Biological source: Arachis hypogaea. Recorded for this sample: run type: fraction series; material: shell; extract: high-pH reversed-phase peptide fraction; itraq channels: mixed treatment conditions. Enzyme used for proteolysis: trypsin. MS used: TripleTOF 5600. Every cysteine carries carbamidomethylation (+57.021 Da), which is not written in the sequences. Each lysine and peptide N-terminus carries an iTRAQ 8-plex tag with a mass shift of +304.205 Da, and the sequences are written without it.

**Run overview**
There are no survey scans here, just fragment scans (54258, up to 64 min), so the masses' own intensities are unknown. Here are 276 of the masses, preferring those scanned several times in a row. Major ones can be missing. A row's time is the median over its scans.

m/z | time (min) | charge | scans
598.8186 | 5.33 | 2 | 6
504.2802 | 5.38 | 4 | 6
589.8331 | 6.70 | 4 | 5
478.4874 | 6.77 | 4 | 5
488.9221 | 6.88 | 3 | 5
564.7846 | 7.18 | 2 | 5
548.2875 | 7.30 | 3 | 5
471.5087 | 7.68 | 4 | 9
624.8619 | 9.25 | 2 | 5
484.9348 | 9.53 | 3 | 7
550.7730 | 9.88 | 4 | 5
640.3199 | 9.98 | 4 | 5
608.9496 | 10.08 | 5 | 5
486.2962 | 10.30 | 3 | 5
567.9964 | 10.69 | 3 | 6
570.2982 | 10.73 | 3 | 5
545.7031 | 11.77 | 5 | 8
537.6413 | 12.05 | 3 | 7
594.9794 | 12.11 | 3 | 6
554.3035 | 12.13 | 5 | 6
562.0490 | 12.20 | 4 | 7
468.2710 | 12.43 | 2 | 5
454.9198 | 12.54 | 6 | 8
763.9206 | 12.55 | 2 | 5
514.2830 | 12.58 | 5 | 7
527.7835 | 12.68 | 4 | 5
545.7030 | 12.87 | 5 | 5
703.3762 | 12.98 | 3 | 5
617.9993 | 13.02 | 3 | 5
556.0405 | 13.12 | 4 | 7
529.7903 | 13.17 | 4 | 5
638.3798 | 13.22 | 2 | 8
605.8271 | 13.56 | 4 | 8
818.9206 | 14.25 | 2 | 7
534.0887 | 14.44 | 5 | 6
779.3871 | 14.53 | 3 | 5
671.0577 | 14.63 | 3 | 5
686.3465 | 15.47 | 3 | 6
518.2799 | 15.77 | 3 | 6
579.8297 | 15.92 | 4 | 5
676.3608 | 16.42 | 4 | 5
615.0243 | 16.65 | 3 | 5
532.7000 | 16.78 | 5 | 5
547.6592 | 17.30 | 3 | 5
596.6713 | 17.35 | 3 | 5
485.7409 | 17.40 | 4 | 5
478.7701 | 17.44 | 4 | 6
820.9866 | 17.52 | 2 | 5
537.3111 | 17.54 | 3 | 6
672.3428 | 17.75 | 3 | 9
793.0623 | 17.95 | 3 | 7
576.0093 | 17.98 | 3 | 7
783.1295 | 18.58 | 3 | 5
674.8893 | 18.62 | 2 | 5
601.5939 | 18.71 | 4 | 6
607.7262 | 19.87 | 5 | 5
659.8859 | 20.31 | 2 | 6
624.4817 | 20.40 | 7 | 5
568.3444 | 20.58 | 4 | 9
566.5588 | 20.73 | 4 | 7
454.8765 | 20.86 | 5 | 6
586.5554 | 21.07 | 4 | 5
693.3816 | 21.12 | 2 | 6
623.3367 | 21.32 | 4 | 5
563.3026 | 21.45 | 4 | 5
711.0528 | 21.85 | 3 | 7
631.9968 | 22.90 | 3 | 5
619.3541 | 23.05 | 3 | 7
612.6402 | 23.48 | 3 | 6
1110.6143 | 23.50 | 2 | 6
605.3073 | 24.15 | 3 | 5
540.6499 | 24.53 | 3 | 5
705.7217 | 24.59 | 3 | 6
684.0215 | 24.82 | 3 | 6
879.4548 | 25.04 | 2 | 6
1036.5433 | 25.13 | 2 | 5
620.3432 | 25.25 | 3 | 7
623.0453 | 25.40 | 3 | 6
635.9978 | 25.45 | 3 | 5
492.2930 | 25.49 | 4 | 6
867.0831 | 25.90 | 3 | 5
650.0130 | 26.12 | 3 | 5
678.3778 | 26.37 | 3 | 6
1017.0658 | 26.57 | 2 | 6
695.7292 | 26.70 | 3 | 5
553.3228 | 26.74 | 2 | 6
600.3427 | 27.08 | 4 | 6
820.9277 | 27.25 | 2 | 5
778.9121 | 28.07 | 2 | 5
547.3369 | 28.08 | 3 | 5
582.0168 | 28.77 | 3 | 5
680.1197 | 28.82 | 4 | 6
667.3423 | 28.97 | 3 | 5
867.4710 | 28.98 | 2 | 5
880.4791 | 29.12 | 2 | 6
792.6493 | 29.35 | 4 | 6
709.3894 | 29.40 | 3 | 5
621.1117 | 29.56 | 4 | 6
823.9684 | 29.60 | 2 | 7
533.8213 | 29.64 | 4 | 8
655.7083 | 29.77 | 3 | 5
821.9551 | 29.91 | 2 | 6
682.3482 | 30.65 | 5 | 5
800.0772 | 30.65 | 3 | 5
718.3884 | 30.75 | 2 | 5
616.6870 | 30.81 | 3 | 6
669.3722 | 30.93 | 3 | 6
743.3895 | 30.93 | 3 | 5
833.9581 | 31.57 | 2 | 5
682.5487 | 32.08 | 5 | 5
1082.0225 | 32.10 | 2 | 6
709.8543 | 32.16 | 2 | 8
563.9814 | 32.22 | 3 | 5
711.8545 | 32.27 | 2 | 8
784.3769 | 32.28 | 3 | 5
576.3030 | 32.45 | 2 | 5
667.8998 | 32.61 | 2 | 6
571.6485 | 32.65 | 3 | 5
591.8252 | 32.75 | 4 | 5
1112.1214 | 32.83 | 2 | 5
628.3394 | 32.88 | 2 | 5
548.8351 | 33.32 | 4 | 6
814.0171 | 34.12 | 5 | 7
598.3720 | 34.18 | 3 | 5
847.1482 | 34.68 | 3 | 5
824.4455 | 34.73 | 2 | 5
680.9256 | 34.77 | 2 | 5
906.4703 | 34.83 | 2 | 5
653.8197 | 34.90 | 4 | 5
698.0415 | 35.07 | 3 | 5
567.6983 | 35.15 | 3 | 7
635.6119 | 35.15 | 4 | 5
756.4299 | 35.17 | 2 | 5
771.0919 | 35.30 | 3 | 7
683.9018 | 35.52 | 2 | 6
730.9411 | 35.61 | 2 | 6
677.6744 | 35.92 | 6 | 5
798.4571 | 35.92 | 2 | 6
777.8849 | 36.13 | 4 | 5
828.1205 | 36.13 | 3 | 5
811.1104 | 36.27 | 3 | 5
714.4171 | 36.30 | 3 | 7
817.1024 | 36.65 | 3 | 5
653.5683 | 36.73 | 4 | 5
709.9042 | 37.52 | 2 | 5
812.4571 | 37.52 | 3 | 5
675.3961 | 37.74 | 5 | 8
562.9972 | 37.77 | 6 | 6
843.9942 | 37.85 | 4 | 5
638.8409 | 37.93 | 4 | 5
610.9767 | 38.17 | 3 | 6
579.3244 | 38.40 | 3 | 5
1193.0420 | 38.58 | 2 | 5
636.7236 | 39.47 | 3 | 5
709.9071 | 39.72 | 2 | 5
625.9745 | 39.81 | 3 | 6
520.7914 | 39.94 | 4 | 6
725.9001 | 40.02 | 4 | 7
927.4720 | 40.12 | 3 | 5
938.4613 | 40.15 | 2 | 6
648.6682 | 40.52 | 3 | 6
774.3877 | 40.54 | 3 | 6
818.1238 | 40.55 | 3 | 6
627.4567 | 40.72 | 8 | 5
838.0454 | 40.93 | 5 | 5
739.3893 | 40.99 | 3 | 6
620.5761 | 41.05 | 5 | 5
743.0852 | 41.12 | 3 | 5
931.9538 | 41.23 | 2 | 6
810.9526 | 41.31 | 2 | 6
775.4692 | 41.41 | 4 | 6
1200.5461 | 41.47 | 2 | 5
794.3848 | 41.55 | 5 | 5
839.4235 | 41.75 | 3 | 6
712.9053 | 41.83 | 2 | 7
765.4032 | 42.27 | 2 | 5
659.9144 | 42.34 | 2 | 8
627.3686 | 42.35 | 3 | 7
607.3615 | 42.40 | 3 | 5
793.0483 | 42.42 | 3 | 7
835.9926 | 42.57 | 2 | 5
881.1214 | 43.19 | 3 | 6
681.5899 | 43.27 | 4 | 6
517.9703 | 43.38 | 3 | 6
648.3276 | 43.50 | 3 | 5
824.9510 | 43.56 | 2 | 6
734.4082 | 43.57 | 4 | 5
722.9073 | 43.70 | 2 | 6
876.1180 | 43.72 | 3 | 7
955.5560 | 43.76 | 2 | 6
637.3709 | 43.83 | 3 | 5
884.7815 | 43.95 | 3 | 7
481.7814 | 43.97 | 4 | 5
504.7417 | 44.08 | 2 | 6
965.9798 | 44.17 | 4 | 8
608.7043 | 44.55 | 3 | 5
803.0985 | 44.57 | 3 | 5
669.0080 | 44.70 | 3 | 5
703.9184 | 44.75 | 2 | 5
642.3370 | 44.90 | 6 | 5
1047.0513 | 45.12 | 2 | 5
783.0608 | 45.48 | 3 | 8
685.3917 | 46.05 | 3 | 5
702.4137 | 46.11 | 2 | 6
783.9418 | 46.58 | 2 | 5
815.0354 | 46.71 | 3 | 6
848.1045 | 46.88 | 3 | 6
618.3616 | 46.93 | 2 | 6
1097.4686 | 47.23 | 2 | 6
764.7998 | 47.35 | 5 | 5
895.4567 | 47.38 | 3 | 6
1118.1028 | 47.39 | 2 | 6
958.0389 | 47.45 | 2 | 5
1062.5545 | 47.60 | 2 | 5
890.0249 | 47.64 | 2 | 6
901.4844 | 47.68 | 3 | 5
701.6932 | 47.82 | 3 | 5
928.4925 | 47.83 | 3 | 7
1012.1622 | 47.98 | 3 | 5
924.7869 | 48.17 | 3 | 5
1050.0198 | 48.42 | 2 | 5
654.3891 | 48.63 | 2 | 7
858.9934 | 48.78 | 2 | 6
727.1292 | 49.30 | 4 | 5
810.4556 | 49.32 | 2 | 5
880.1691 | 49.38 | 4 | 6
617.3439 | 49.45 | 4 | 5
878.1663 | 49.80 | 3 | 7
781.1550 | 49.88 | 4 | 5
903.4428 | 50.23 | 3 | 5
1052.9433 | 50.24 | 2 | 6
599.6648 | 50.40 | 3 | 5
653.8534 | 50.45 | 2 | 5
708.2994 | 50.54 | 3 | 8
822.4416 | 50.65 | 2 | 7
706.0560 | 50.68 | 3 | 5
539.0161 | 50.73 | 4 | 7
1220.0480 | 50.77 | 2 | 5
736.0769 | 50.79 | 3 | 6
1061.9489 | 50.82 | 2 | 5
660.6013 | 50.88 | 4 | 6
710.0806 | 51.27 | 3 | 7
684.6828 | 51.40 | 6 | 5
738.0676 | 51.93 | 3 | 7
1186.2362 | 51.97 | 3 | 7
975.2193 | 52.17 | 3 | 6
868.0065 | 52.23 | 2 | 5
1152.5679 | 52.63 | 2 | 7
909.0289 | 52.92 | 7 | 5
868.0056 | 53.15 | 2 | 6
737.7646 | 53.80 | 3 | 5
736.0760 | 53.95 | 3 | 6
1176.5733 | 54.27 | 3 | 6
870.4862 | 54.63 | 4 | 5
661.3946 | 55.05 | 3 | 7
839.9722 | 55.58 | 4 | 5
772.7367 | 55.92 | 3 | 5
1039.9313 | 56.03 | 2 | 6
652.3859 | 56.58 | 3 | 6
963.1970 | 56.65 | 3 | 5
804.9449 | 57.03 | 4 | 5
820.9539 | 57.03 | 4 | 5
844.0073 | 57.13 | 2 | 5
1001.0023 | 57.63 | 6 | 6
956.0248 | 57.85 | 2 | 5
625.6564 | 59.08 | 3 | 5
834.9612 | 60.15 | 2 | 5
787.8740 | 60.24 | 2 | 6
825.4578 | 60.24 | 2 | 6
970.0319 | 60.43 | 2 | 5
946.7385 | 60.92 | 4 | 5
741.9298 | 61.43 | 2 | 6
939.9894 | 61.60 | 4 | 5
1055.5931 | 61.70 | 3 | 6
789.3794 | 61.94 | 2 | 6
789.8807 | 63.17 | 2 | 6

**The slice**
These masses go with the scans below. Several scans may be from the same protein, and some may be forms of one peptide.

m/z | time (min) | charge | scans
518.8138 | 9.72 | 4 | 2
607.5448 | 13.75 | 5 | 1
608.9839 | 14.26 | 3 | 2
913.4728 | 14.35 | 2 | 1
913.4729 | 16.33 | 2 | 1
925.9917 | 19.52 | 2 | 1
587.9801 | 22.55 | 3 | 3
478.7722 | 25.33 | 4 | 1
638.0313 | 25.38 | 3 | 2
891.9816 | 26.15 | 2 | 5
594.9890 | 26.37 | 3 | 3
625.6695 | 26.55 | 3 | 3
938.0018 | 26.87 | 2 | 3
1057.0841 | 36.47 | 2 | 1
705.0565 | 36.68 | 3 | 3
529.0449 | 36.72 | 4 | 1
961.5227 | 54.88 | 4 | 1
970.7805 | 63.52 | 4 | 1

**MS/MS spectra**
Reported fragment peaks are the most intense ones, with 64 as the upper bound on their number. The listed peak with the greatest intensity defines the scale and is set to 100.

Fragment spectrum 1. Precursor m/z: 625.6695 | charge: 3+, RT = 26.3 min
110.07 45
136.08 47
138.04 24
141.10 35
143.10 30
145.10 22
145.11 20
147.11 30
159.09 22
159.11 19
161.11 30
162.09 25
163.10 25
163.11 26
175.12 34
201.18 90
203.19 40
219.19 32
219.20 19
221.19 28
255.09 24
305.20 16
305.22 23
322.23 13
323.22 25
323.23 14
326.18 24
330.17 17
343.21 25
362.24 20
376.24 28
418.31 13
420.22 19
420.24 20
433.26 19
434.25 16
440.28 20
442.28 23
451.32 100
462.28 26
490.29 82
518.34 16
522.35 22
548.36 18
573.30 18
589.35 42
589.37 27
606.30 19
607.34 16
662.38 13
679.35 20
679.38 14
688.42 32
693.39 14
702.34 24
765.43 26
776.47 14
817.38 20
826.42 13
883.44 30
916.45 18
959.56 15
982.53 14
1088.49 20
Assignment: GQVVVGDVDEMVPAR (confident, 99%)
From: Xaa-Pro dipeptidase (Ahy_B03g064700, A0A445A065)
Assigned peaks: {"175.12": "y1", "343.21": "y3", "442.28": "y4", "817.38": "y7", "916.45": "y8", "1088.49": "y10", "362.24": "b1", "490.29": "b2", "589.35": "b3", "959.56": "b7", "326.18": "y3-NH3"}

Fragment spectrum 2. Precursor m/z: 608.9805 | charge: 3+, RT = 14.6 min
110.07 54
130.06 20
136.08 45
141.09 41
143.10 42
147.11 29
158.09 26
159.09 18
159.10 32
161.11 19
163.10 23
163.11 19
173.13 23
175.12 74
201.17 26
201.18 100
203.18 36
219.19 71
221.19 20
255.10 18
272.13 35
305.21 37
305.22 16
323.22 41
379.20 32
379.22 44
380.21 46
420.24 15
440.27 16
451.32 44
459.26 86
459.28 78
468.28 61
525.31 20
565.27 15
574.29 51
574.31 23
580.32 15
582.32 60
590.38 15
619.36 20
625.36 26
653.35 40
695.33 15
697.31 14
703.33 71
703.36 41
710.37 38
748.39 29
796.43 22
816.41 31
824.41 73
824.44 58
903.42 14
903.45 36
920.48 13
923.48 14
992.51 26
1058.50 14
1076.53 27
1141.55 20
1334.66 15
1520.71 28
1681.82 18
Assignment: YGGAGNVSIENGLNR (probable, 90%)
From: 4-alpha-glucanotransferase (Ahy_B06g083622, A0A444YQ95)
Assigned peaks: {"175.12": "y1", "459.26": "y4", "468.28": "b1", "525.31": "b2", "582.32": "b3", "653.35": "b4", "710.37": "b5", "824.41": "b6", "923.48": "b7", "158.09": "y1-NH3", "272.13": "y2-NH3", "992.51": "b8-H2O", "440.27": "a1", "625.36": "a4", "136.08": "Y immonium", "305.21": "cleaved tag"}

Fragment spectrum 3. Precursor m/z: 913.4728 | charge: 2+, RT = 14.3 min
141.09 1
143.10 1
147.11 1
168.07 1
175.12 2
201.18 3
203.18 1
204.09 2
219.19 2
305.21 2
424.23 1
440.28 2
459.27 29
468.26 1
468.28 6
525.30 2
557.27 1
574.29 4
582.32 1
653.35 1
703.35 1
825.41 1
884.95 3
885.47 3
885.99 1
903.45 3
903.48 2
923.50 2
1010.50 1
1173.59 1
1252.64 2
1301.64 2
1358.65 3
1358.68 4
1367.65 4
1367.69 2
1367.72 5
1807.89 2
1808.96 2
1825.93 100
Against scan 2, this peptide measures about 1.01 Da heavier. The peaks in common include scan 2's b1, b2, b3, b4, b7, y1 and y4.
Assignment: YGGAGNVSIEN[Deamidated]GLNR (confident, 99%)
From: 4-alpha-glucanotransferase (Ahy_B06g083622, A0A444YQ95)
Assigned peaks: {"175.12": "y1", "459.27": "y4", "574.29": "y5", "703.35": "y6", "903.45": "y8", "1173.59": "y11", "1301.64": "y13", "1358.68": "y14", "468.28": "b1", "525.30": "b2", "582.32": "b3", "653.35": "b4", "923.50": "b7", "1010.50": "b8", "1252.64": "b10", "1367.69": "b11", "557.27": "y5-NH3", "440.28": "a1", "1825.93": "precursor", "305.21": "cleaved tag"}

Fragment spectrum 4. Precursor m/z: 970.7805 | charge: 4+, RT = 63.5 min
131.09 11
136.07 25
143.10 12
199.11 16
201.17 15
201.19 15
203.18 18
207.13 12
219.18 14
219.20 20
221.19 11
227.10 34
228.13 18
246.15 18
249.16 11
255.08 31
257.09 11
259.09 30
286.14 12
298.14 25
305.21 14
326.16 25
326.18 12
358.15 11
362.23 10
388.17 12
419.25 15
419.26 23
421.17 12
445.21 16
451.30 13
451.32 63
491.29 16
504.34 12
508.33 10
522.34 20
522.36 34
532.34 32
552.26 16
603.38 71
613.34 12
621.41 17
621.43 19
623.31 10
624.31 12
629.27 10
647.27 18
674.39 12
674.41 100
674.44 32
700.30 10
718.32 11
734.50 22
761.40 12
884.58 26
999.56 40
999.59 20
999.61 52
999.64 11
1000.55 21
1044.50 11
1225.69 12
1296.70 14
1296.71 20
Assignment: NIAAPLDPEAFSDAVVQIYLDNAGDLELVAK (probable, 90%)
From: a variant or close relative of 5-amino-6-(5-phosphoribosylamino)uracil reductase (Ahy_A04g018028, A0A445DCR2)
Assigned peaks: {"451.32": "y1", "522.36": "y2", "621.43": "y3", "734.50": "y4", "419.26": "b1", "532.34": "b2", "603.38": "b3", "674.41": "b4", "999.59": "b7", "1225.69": "b9", "1296.71": "b10", "504.34": "a2", "286.14": "DAV internal", "298.14": "PEA internal", "421.17": "AFSD internal", "623.31": "PLDPEA internal", "647.27": "PEAFSD internal", "136.07": "Y immonium", "305.21": "cleaved tag"}

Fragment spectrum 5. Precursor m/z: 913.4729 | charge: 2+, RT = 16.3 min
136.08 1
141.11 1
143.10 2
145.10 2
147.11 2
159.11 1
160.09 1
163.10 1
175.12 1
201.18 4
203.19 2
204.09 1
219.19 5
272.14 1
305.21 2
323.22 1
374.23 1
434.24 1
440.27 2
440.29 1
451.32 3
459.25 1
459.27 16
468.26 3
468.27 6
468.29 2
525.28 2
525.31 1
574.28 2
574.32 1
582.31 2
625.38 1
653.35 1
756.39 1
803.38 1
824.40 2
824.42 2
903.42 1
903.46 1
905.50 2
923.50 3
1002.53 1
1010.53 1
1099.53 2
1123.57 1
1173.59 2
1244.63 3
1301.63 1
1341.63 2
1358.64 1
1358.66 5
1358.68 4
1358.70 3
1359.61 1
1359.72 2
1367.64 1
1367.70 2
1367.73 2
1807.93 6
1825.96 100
Same precursor as scan 3, but 2 min later. Shared peaks include scan 3's b7, b11, y1, y4, y8, y11, y13 and y14.
Assignment: YGGAGNVSIEN[Deamidated]GLNR (confident, 98%)
From: 4-alpha-glucanotransferase (Ahy_B06g083622, A0A444YQ95)
Assigned peaks: {"175.12": "y1", "459.27": "y4", "903.46": "y8", "1002.53": "y9", "1173.59": "y11", "1244.63": "y12", "1301.63": "y13", "1358.66": "y14", "468.27": "b1", "525.31": "b2", "582.31": "b3", "653.35": "b4", "824.42": "b6", "923.50": "b7", "1010.53": "b8", "1367.70": "b11", "272.14": "y2-NH3", "1099.53": "y10-NH3", "1341.63": "y14-NH3", "905.50": "b7-H2O", "1825.96": "precursor", "136.08": "Y immonium"}

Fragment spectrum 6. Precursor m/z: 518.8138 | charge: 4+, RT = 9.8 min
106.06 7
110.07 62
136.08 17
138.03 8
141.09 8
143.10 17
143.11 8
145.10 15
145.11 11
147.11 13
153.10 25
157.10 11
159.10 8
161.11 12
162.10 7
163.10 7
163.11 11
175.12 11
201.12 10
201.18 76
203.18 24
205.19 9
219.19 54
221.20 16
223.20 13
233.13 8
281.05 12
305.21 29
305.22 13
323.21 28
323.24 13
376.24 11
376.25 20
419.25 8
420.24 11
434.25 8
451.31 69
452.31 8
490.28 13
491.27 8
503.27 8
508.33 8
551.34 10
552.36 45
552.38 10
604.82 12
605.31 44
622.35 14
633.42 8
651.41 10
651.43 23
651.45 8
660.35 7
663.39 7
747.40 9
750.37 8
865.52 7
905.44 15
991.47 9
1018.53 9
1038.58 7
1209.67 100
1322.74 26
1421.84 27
Assignment: ANDKGDLVVTK (confident, 99%)
From: Imidazole glycerol phosphate synthase hisHF (Ahy_A07g031270, A0A445C3F2)
Assigned peaks: {"451.31": "y1", "552.36": "y2", "651.43": "y3", "376.25": "b1", "490.28": "b2", "605.31": "b3", "1209.67": "b6", "1322.74": "b7", "633.42": "y3-H2O", "305.21": "cleaved tag"}

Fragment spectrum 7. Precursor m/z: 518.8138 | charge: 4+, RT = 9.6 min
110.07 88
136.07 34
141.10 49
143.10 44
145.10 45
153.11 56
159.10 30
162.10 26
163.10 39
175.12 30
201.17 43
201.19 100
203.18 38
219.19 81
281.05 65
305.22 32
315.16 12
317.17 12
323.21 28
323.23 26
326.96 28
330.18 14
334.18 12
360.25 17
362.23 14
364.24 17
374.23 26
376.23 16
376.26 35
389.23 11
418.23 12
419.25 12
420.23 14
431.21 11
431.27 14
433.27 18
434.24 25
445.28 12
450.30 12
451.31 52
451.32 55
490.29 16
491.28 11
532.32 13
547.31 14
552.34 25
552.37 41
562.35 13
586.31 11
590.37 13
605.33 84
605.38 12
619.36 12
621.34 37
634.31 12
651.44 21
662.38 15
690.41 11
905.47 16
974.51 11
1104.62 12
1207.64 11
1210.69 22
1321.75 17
Same precursor as scan 6 and at about the same time. Recurring here: that scan's b1, b2, b3, y1, y2 and y3.
Assignment: ANDKGDLVVTK (probable, 90%)
From: Imidazole glycerol phosphate synthase hisHF (Ahy_A07g031270, A0A445C3F2)
Assigned peaks: {"451.32": "y1", "552.37": "y2", "651.44": "y3", "376.26": "b1", "490.29": "b2", "605.33": "b3", "305.22": "cleaved tag"}

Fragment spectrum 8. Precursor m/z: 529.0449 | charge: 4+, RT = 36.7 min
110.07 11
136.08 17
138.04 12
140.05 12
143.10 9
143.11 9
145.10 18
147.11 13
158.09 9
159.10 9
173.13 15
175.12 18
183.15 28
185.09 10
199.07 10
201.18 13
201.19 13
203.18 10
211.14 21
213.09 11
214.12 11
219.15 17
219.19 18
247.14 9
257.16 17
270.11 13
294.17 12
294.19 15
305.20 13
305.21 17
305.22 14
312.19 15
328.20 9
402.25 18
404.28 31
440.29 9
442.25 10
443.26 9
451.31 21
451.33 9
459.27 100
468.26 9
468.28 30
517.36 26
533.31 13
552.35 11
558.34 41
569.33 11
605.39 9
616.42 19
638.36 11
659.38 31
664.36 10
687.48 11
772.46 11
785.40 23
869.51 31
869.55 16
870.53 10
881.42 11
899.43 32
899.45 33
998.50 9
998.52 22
Assignment: YTSENVFVPLTVGGGIR (confident, 99%)
From: Imidazole glycerol phosphate synthase hisHF (Ahy_A07g031270, A0A445C3F2)
Assigned peaks: {"175.12": "y1", "459.27": "y5", "558.34": "y6", "659.38": "y7", "772.46": "y8", "869.51": "y9", "468.28": "b1", "569.33": "b2", "785.40": "b4", "899.43": "b5", "998.52": "b6", "158.09": "y1-NH3", "328.20": "y3-NH3", "638.36": "b3-H2O", "881.42": "b5-H2O", "312.19": "PLT internal", "443.26": "VFVP internal", "136.08": "Y immonium"}

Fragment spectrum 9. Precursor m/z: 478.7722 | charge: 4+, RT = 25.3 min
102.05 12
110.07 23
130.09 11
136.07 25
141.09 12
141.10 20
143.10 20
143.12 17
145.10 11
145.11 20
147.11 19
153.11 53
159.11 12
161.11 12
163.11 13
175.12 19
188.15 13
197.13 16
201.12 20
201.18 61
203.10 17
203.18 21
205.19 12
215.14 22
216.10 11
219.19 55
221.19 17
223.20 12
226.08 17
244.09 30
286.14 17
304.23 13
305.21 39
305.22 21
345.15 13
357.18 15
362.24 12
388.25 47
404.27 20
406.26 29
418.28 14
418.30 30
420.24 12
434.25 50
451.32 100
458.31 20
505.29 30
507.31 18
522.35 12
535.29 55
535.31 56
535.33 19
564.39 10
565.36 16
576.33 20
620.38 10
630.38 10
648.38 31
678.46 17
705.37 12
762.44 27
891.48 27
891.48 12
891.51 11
Assignment: TEINELTENLK (probable, 90%)
From: GB1/RHD3-type G domain-containing protein (Ahy_A03g011504, A0A445DQX3)
Assigned peaks: {"451.32": "y1", "564.39": "y2", "406.26": "b1", "535.31": "b2", "648.38": "b3", "762.44": "b4", "891.48": "b5", "891.51": "y5-NH3", "630.38": "b3-H2O", "507.31": "a2", "357.18": "EIN internal"}

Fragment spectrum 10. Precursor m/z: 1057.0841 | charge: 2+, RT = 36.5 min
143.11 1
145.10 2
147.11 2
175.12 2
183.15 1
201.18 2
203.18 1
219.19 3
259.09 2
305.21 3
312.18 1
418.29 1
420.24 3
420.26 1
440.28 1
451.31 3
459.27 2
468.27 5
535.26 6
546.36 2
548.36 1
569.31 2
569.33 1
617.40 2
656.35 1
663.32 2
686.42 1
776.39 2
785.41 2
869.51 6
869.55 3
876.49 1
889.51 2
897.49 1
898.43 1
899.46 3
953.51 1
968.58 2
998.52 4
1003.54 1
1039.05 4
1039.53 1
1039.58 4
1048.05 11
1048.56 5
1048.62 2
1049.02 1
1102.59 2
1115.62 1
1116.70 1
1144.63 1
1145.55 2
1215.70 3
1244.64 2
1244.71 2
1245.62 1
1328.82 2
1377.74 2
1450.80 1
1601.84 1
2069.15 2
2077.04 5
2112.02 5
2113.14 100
Same neutral mass as scan 8, at another charge and at about the same time. Shared peaks include scan 8's b1, b2, b4, b6, y1, y5 and y9.
Assignment: YTSENVFVPLTVGGGIR (confident, 99%)
From: Imidazole glycerol phosphate synthase hisHF (Ahy_A07g031270, A0A445C3F2)
Assigned peaks: {"175.12": "y1", "459.27": "y5", "869.51": "y9", "968.58": "y10", "468.27": "b1", "569.33": "b2", "656.35": "b3", "785.41": "b4", "899.46": "b5", "998.52": "b6", "1244.64": "b8", "440.28": "a1", "1048.56": "precursor-NH3^2", "305.21": "cleaved tag"}

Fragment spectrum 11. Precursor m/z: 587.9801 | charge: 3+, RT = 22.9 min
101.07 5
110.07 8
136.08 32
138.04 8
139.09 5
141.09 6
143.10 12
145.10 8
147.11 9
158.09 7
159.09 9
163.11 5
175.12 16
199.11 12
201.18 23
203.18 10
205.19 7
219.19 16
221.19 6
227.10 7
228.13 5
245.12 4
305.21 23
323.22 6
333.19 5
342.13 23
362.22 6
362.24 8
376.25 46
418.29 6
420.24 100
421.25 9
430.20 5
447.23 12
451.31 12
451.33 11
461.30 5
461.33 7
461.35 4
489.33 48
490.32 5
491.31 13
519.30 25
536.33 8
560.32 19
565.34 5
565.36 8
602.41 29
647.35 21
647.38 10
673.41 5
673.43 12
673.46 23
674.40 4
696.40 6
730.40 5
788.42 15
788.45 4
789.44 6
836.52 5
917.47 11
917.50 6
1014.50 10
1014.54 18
Assignment: DVQTPEDILNASR (confident, 99%)
From: Imidazole glycerol phosphate synthase hisHF (Ahy_A07g031270, A0A445C3F2)
Assigned peaks: {"175.12": "y1", "333.19": "y3", "447.23": "y4", "560.32": "y5", "673.41": "y6", "788.42": "y7", "917.47": "y8", "1014.54": "y9", "420.24": "b1", "519.30": "b2", "158.09": "y1-NH3", "245.12": "y2-NH3", "430.20": "y4-NH3", "730.40": "b4-H2O", "491.31": "a2", "342.13": "PED internal", "101.07": "Q immonium"}

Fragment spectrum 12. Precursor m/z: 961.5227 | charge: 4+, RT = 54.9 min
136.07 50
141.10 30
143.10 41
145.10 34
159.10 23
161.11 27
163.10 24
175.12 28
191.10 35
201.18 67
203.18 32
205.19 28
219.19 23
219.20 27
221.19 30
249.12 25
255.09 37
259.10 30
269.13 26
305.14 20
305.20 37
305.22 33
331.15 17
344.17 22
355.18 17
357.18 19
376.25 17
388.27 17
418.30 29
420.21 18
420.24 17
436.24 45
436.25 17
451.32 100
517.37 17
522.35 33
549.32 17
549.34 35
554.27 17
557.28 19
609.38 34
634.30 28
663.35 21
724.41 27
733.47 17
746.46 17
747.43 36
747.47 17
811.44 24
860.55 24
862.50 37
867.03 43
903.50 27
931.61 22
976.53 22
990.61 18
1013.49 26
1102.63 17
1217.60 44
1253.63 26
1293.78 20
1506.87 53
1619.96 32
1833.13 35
Assignment: MILAEKPDLIVFTGDNIFGFDSSDSAK (confident, 99%)
From: Calcineurin-like phosphoesterase domain-containing protein (Ahy_B06g081635, A0A444YLN6)
Assigned peaks: {"451.32": "y1", "522.35": "y2", "609.38": "y3", "724.41": "y4", "811.44": "y5", "1013.49": "y7", "1217.60": "y9", "436.25": "b1", "549.34": "b2", "733.47": "b4", "862.50": "b5", "1506.87": "b8", "1619.96": "b9", "867.03": "b10^2"}

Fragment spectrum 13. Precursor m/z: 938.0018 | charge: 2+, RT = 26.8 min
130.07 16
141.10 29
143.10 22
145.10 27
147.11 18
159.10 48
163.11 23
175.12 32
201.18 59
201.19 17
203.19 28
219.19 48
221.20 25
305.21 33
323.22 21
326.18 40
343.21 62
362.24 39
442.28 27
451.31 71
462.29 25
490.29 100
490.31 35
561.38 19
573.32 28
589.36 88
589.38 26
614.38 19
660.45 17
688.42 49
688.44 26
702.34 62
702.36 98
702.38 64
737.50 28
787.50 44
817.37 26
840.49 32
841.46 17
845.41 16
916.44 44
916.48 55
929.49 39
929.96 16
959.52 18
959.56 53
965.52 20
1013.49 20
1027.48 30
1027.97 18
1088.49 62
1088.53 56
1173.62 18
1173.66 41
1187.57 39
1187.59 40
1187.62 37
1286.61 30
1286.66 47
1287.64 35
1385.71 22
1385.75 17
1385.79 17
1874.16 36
Same neutral mass as scan 1, in a different charge state. Recurring here: that scan's b3, b7, y1, y3, y4, y7, y8 and y10.
Assignment: GQVVVGDVDEMVPAR (confident, 99%)
From: Xaa-Pro dipeptidase (Ahy_B03g064700, A0A445A065)
Assigned peaks: {"175.12": "y1", "343.21": "y3", "442.28": "y4", "573.32": "y5", "702.36": "y6", "817.37": "y7", "916.44": "y8", "1088.49": "y10", "1187.57": "y11", "1286.66": "y12", "1385.71": "y13", "362.24": "b1", "490.29": "b2", "589.36": "b3", "688.42": "b4", "787.50": "b5", "959.56": "b7", "1173.66": "b9", "326.18": "y3-NH3", "1013.49": "y9-H2O", "462.29": "a2", "561.38": "a3", "929.49": "precursor-NH3^2", "305.21": "cleaved tag"}

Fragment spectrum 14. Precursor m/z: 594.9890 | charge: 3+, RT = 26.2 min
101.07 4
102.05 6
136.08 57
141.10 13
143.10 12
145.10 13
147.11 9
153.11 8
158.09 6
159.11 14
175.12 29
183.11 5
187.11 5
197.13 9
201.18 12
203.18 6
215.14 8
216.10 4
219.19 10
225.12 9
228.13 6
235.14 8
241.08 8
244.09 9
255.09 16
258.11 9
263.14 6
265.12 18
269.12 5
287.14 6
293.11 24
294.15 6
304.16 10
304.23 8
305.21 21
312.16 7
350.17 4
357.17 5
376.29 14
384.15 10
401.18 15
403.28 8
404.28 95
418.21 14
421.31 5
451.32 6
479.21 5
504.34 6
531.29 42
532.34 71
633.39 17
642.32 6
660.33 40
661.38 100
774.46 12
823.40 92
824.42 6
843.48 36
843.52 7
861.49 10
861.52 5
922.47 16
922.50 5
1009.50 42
Assignment: VQELSVYEINER (confident, 99%)
From: allene-oxide cyclase (Ahy_Scaffold8g108482, A0A444WNM3)
Assigned peaks: {"175.12": "y1", "304.16": "y2", "418.21": "y3", "531.29": "y4", "660.33": "y5", "823.40": "y6", "922.47": "y7", "1009.50": "y8", "404.28": "b1", "532.34": "b2", "661.38": "b3", "774.46": "b4", "861.49": "b5", "158.09": "y1-NH3", "287.14": "y2-NH3", "401.18": "y3-NH3", "642.32": "y5-H2O", "843.48": "b5-H2O", "376.29": "a1", "504.34": "a2", "633.39": "a3", "216.10": "NE-CO internal", "228.13": "IN internal", "244.09": "NE internal", "258.11": "QE internal", "265.12": "YE-CO internal", "293.11": "YE internal", "350.17": "SVY internal", "101.07": "Q immonium", "102.05": "E immonium", "136.08": "Y immonium"}

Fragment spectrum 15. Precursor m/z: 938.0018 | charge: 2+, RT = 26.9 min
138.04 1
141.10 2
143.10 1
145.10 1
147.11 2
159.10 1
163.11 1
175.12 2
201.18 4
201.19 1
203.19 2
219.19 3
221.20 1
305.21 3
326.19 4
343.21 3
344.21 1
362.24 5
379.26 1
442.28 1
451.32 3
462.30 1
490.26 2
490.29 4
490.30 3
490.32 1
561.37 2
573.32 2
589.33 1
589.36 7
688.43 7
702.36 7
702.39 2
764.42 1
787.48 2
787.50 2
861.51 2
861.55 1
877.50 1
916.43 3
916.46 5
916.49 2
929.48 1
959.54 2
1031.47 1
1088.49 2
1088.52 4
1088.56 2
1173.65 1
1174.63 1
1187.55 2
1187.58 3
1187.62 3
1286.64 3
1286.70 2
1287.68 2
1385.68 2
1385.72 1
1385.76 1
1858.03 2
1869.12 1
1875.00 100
The same precursor as scan 13 and at about the same time. Shared peaks include scan 13's y3, y4, y5, y6, y10, y11, y12 and y13.
Assignment: GQVVVGDVDEMVPAR (confident, 99%)
From: Xaa-Pro dipeptidase (Ahy_B03g064700, A0A445A065)
Assigned peaks: {"175.12": "y1", "343.21": "y3", "442.28": "y4", "573.32": "y5", "702.36": "y6", "916.46": "y8", "1031.47": "y9", "1088.49": "y10", "1187.58": "y11", "1286.64": "y12", "1385.72": "y13", "362.24": "b1", "490.29": "b2", "589.36": "b3", "688.43": "b4", "787.50": "b5", "959.54": "b7", "1173.65": "b9", "326.19": "y3-NH3", "462.30": "a2", "561.37": "a3", "929.48": "precursor-NH3^2", "1875.00": "precursor", "305.21": "cleaved tag"}

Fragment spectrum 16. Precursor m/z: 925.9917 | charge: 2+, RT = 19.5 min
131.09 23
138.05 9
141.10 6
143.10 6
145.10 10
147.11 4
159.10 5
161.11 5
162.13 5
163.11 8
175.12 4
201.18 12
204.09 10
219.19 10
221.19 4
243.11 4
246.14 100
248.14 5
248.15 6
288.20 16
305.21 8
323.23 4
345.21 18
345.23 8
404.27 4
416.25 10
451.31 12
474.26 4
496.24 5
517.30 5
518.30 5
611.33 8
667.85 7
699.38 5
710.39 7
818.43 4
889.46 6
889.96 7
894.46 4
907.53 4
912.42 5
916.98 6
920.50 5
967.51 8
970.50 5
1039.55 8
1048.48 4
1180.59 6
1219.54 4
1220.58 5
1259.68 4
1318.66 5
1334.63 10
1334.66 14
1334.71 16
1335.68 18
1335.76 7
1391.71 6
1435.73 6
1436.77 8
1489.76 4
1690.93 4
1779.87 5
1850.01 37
Assignment: no confident match

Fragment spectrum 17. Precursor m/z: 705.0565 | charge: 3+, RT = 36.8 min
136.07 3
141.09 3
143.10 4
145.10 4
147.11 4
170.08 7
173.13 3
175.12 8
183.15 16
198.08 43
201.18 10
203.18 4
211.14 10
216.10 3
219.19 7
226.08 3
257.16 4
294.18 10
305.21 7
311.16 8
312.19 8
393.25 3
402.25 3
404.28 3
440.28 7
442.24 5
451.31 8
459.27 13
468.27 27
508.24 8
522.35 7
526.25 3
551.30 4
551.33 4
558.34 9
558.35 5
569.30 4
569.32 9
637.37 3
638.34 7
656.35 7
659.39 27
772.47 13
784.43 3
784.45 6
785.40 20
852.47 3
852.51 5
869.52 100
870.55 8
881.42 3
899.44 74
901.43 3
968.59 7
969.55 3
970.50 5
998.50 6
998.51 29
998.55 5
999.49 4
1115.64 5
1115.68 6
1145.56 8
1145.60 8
The same neutral mass as scan 8, at another charge and at about the same time. Recurring here: scan 8's b5, b6, y1, y5, y6, y7, y8 and y9.
Assignment: YTSENVFVPLTVGGGIR (confident, 99%)
From: Imidazole glycerol phosphate synthase hisHF (Ahy_A07g031270, A0A445C3F2)
Assigned peaks: {"175.12": "y1", "402.25": "y4", "459.27": "y5", "558.34": "y6", "659.39": "y7", "772.47": "y8", "869.52": "y9", "968.59": "y10", "1115.64": "y11", "468.27": "b1", "569.32": "b2", "656.35": "b3", "785.40": "b4", "899.44": "b5", "998.51": "b6", "1145.56": "b7", "442.24": "y5-NH3", "852.51": "y9-NH3", "551.30": "b2-H2O", "638.34": "b3-H2O", "881.42": "b5-H2O", "440.28": "a1", "183.15": "PL-CO internal", "211.14": "PL internal", "294.18": "PLT-H2O internal", "312.19": "PLT internal", "136.07": "Y immonium"}

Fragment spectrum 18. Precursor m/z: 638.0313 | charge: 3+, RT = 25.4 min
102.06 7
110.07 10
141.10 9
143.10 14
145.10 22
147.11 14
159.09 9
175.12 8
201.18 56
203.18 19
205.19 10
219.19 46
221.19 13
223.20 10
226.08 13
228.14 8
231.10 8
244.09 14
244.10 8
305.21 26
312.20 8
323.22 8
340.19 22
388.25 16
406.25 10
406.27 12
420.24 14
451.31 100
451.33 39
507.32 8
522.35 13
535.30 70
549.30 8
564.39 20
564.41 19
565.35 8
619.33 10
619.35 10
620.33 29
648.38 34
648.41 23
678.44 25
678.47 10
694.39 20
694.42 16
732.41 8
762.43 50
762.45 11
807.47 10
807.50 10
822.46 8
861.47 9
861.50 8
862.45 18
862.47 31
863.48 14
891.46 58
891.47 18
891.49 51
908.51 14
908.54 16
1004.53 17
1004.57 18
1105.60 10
The same neutral mass as scan 9, at another charge and at about the same time. Shared peaks include that scan's b2, b3, b4, b5 and y1.
Assignment: TEINELTENLK (confident, 99%)
From: GB1/RHD3-type G domain-containing protein (Ahy_A03g011504, A0A445DQX3)
Assigned peaks: {"451.31": "y1", "564.41": "y2", "678.44": "y3", "807.50": "y4", "908.54": "y5", "535.30": "b2", "648.38": "b3", "762.43": "b4", "891.47": "b5", "1004.57": "b6", "1105.60": "b7", "891.49": "y5-NH3", "102.06": "E immonium", "305.21": "cleaved tag"}

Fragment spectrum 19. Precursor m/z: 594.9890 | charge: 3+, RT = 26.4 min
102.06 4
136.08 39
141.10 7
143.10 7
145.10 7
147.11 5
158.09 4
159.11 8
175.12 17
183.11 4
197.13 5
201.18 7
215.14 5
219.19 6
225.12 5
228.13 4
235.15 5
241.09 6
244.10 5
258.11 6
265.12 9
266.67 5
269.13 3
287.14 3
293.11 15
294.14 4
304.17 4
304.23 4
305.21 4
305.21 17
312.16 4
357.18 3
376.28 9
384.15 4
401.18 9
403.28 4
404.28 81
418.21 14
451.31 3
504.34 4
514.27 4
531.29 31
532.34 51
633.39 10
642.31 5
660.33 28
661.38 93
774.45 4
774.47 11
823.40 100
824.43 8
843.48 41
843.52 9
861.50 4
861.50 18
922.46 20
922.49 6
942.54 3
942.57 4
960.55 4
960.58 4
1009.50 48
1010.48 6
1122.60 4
The same precursor as scan 14 and at about the same time. Recurring here: that scan's y1, y2, y3, y4, y5, y6, y7 and y8.
Assignment: VQELSVYEINER (confident, 99%)
From: allene-oxide cyclase (Ahy_Scaffold8g108482, A0A444WNM3)
Assigned peaks: {"175.12": "y1", "304.17": "y2", "418.21": "y3", "531.29": "y4", "660.33": "y5", "823.40": "y6", "922.46": "y7", "1009.50": "y8", "1122.60": "y9", "404.28": "b1", "532.34": "b2", "661.38": "b3", "774.47": "b4", "861.50": "b5", "960.58": "b6", "158.09": "y1-NH3", "287.14": "y2-NH3", "401.18": "y3-NH3", "514.27": "y4-NH3", "642.31": "y5-H2O", "843.48": "b5-H2O", "942.57": "b6-H2O", "376.28": "a1", "504.34": "a2", "633.39": "a3", "228.13": "IN internal", "244.10": "NE internal", "258.11": "QE internal", "265.12": "YE-CO internal", "293.11": "YE internal", "357.18": "EIN internal", "102.06": "E immonium", "136.08": "Y immonium", "305.21": "cleaved tag"}

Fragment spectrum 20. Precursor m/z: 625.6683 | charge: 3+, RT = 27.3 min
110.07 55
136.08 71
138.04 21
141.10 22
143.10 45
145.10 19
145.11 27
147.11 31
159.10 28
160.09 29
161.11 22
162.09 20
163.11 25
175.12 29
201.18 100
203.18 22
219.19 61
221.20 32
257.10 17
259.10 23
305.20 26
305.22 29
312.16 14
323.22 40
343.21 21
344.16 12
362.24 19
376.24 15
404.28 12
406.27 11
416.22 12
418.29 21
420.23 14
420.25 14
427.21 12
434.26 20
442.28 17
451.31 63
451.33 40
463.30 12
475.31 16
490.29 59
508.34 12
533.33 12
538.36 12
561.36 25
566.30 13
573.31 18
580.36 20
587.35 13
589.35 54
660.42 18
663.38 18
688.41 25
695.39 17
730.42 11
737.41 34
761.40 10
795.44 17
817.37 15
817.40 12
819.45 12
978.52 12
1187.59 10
The same precursor as scan 1. Shared peaks include scan 1's b1, b2, b3, y1, y3 and y4.
Assignment: GQVVVGDVDEMVPAR (confident, 99%)
From: Xaa-Pro dipeptidase (Ahy_B03g064700, A0A445A065)
Assigned peaks: {"175.12": "y1", "343.21": "y3", "442.28": "y4", "573.31": "y5", "817.40": "y7", "1187.59": "y11", "362.24": "b1", "490.29": "b2", "589.35": "b3", "561.36": "a3"}

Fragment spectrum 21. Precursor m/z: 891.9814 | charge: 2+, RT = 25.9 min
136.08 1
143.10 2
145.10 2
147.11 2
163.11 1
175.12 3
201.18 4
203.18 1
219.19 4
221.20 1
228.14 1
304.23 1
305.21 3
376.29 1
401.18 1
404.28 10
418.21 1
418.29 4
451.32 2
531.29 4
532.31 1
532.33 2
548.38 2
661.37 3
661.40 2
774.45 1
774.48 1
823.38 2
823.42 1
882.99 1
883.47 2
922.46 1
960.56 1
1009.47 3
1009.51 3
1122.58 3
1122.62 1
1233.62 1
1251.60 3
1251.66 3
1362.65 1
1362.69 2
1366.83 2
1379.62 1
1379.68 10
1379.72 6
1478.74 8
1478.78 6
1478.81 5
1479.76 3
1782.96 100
The same neutral mass as scan 14, in a different charge state and at about the same time. The peaks in common include scan 14's b1, b2, b3, y1, y3, y4, y7 and y8.
Assignment: VQELSVYEINER (confident, 99%)
From: allene-oxide cyclase (Ahy_Scaffold8g108482, A0A444WNM3)
Assigned peaks: {"175.12": "y1", "418.21": "y3", "531.29": "y4", "922.46": "y7", "1009.51": "y8", "1122.58": "y9", "1251.60": "y10", "1379.68": "y11", "404.28": "b1", "532.33": "b2", "661.37": "b3", "960.56": "b6", "401.18": "y3-NH3", "1233.62": "y10-H2O", "1362.65": "y11-NH3", "376.29": "a1", "882.99": "precursor-H2O^2", "883.47": "precursor-NH3^2", "1782.96": "precursor", "136.08": "Y immonium"}

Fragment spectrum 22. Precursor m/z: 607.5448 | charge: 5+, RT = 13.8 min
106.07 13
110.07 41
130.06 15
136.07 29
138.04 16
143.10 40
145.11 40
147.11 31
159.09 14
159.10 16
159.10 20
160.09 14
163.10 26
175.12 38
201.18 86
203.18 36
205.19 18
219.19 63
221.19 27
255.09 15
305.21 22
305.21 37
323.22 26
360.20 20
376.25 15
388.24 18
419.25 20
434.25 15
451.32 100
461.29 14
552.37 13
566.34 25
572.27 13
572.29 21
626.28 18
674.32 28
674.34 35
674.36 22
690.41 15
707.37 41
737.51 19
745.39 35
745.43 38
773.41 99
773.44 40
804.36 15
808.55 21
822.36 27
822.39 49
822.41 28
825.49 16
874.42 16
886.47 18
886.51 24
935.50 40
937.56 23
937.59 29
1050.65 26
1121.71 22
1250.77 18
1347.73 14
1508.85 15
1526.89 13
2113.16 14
Assignment: KAELAEEENGKPSWTK (probable, 90%)
From: Phosphoribosyl-AMP cyclohydrolase domain-containing protein (Ahy_B06g084447, A0A444YRX3)
Assigned peaks: {"451.32": "y1", "552.37": "y2", "825.49": "y4", "737.51": "b1", "808.55": "b2", "937.59": "b3", "1121.71": "b5", "1250.77": "b6", "690.41": "b7^2", "1508.85": "b8", "305.21": "cleaved tag"}

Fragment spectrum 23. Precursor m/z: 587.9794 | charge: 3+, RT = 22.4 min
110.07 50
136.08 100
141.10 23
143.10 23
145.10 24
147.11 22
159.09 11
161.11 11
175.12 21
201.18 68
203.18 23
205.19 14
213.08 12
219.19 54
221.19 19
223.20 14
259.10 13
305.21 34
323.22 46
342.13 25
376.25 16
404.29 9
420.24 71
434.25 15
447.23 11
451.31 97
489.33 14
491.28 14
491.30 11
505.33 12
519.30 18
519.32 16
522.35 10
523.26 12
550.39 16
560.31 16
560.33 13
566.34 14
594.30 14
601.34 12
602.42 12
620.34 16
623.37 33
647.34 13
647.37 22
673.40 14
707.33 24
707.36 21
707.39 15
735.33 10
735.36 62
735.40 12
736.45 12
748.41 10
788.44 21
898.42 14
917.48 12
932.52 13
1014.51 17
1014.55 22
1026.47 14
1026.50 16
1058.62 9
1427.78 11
Same precursor as scan 11 and at about the same time. Shared peaks include scan 11's b1, b2, y1, y4, y5, y6, y7 and y8.
Assignment: DVQTPEDILNASR (confident, 99%)
From: Imidazole glycerol phosphate synthase hisHF (Ahy_A07g031270, A0A445C3F2)
Assigned peaks: {"175.12": "y1", "447.23": "y4", "560.31": "y5", "673.40": "y6", "788.44": "y7", "917.48": "y8", "1014.51": "y9", "420.24": "b1", "519.30": "b2", "647.37": "b3", "748.41": "b4", "491.30": "a2"}

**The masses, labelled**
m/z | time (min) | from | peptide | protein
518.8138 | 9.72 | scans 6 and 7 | ANDKGDLVVTK | Imidazole glycerol phosphate synthase hisHF (A0A445C3F2)
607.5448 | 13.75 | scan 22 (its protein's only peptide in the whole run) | KAELAEEENGKPSWTK | Phosphoribosyl-AMP cyclohydrolase domain-containing protein (A0A444YRX3) (rests on one peptide)
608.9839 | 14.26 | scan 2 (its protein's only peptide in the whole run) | YGGAGNVSIENGLNR | 4-alpha-glucanotransferase (A0A444YQ95) (rests on one peptide)
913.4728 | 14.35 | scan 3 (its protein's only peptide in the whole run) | YGGAGNVSIEN[Deamidated]GLNR | 4-alpha-glucanotransferase (A0A444YQ95) (rests on one peptide)
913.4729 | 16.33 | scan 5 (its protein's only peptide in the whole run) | YGGAGNVSIEN[Deamidated]GLNR | 4-alpha-glucanotransferase (A0A444YQ95) (rests on one peptide)
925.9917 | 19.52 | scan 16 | no label | -
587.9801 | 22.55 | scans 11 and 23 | DVQTPEDILNASR | Imidazole glycerol phosphate synthase hisHF (A0A445C3F2)
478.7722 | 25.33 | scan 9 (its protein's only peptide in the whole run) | TEINELTENLK | GB1/RHD3-type G domain-containing protein (A0A445DQX3) (rests on one peptide)
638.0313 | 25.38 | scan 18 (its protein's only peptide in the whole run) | TEINELTENLK | GB1/RHD3-type G domain-containing protein (A0A445DQX3) (rests on one peptide)
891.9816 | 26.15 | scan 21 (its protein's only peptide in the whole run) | VQELSVYEINER | allene-oxide cyclase (A0A444WNM3) (rests on one peptide)
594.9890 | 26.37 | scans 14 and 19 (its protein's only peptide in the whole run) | VQELSVYEINER | allene-oxide cyclase (A0A444WNM3) (rests on one peptide)
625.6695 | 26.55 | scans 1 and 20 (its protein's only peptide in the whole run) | GQVVVGDVDEMVPAR | Xaa-Pro dipeptidase (A0A445A065) (rests on one peptide)
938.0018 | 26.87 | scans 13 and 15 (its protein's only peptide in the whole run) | GQVVVGDVDEMVPAR | Xaa-Pro dipeptidase (A0A445A065) (rests on one peptide)
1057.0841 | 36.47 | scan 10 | YTSENVFVPLTVGGGIR | Imidazole glycerol phosphate synthase hisHF (A0A445C3F2)
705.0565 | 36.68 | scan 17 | YTSENVFVPLTVGGGIR | Imidazole glycerol phosphate synthase hisHF (A0A445C3F2)
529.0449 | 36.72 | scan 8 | YTSENVFVPLTVGGGIR | Imidazole glycerol phosphate synthase hisHF (A0A445C3F2)
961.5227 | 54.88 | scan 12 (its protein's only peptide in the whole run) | MILAEKPDLIVFTGDNIFGFDSSDSAK | Calcineurin-like phosphoesterase domain-containing protein (A0A444YLN6) (rests on one peptide)
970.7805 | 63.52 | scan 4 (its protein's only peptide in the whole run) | NIAAPLDPEAFSDAVVQIYLDNAGDLELVAK | a variant or close relative of 5-amino-6-(5-phosphoribosylamino)uracil reductase (A0A445DCR2) (rests on one peptide)

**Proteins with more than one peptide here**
- Scans 6, 7, 8, 10, 11, 17 and 23: 3 peptides of Imidazole glycerol phosphate synthase hisHF (Ahy_A07g031270, A0A445C3F2). These scans cover residues 91-103, 293-303 and 363-379 of its 593 residues.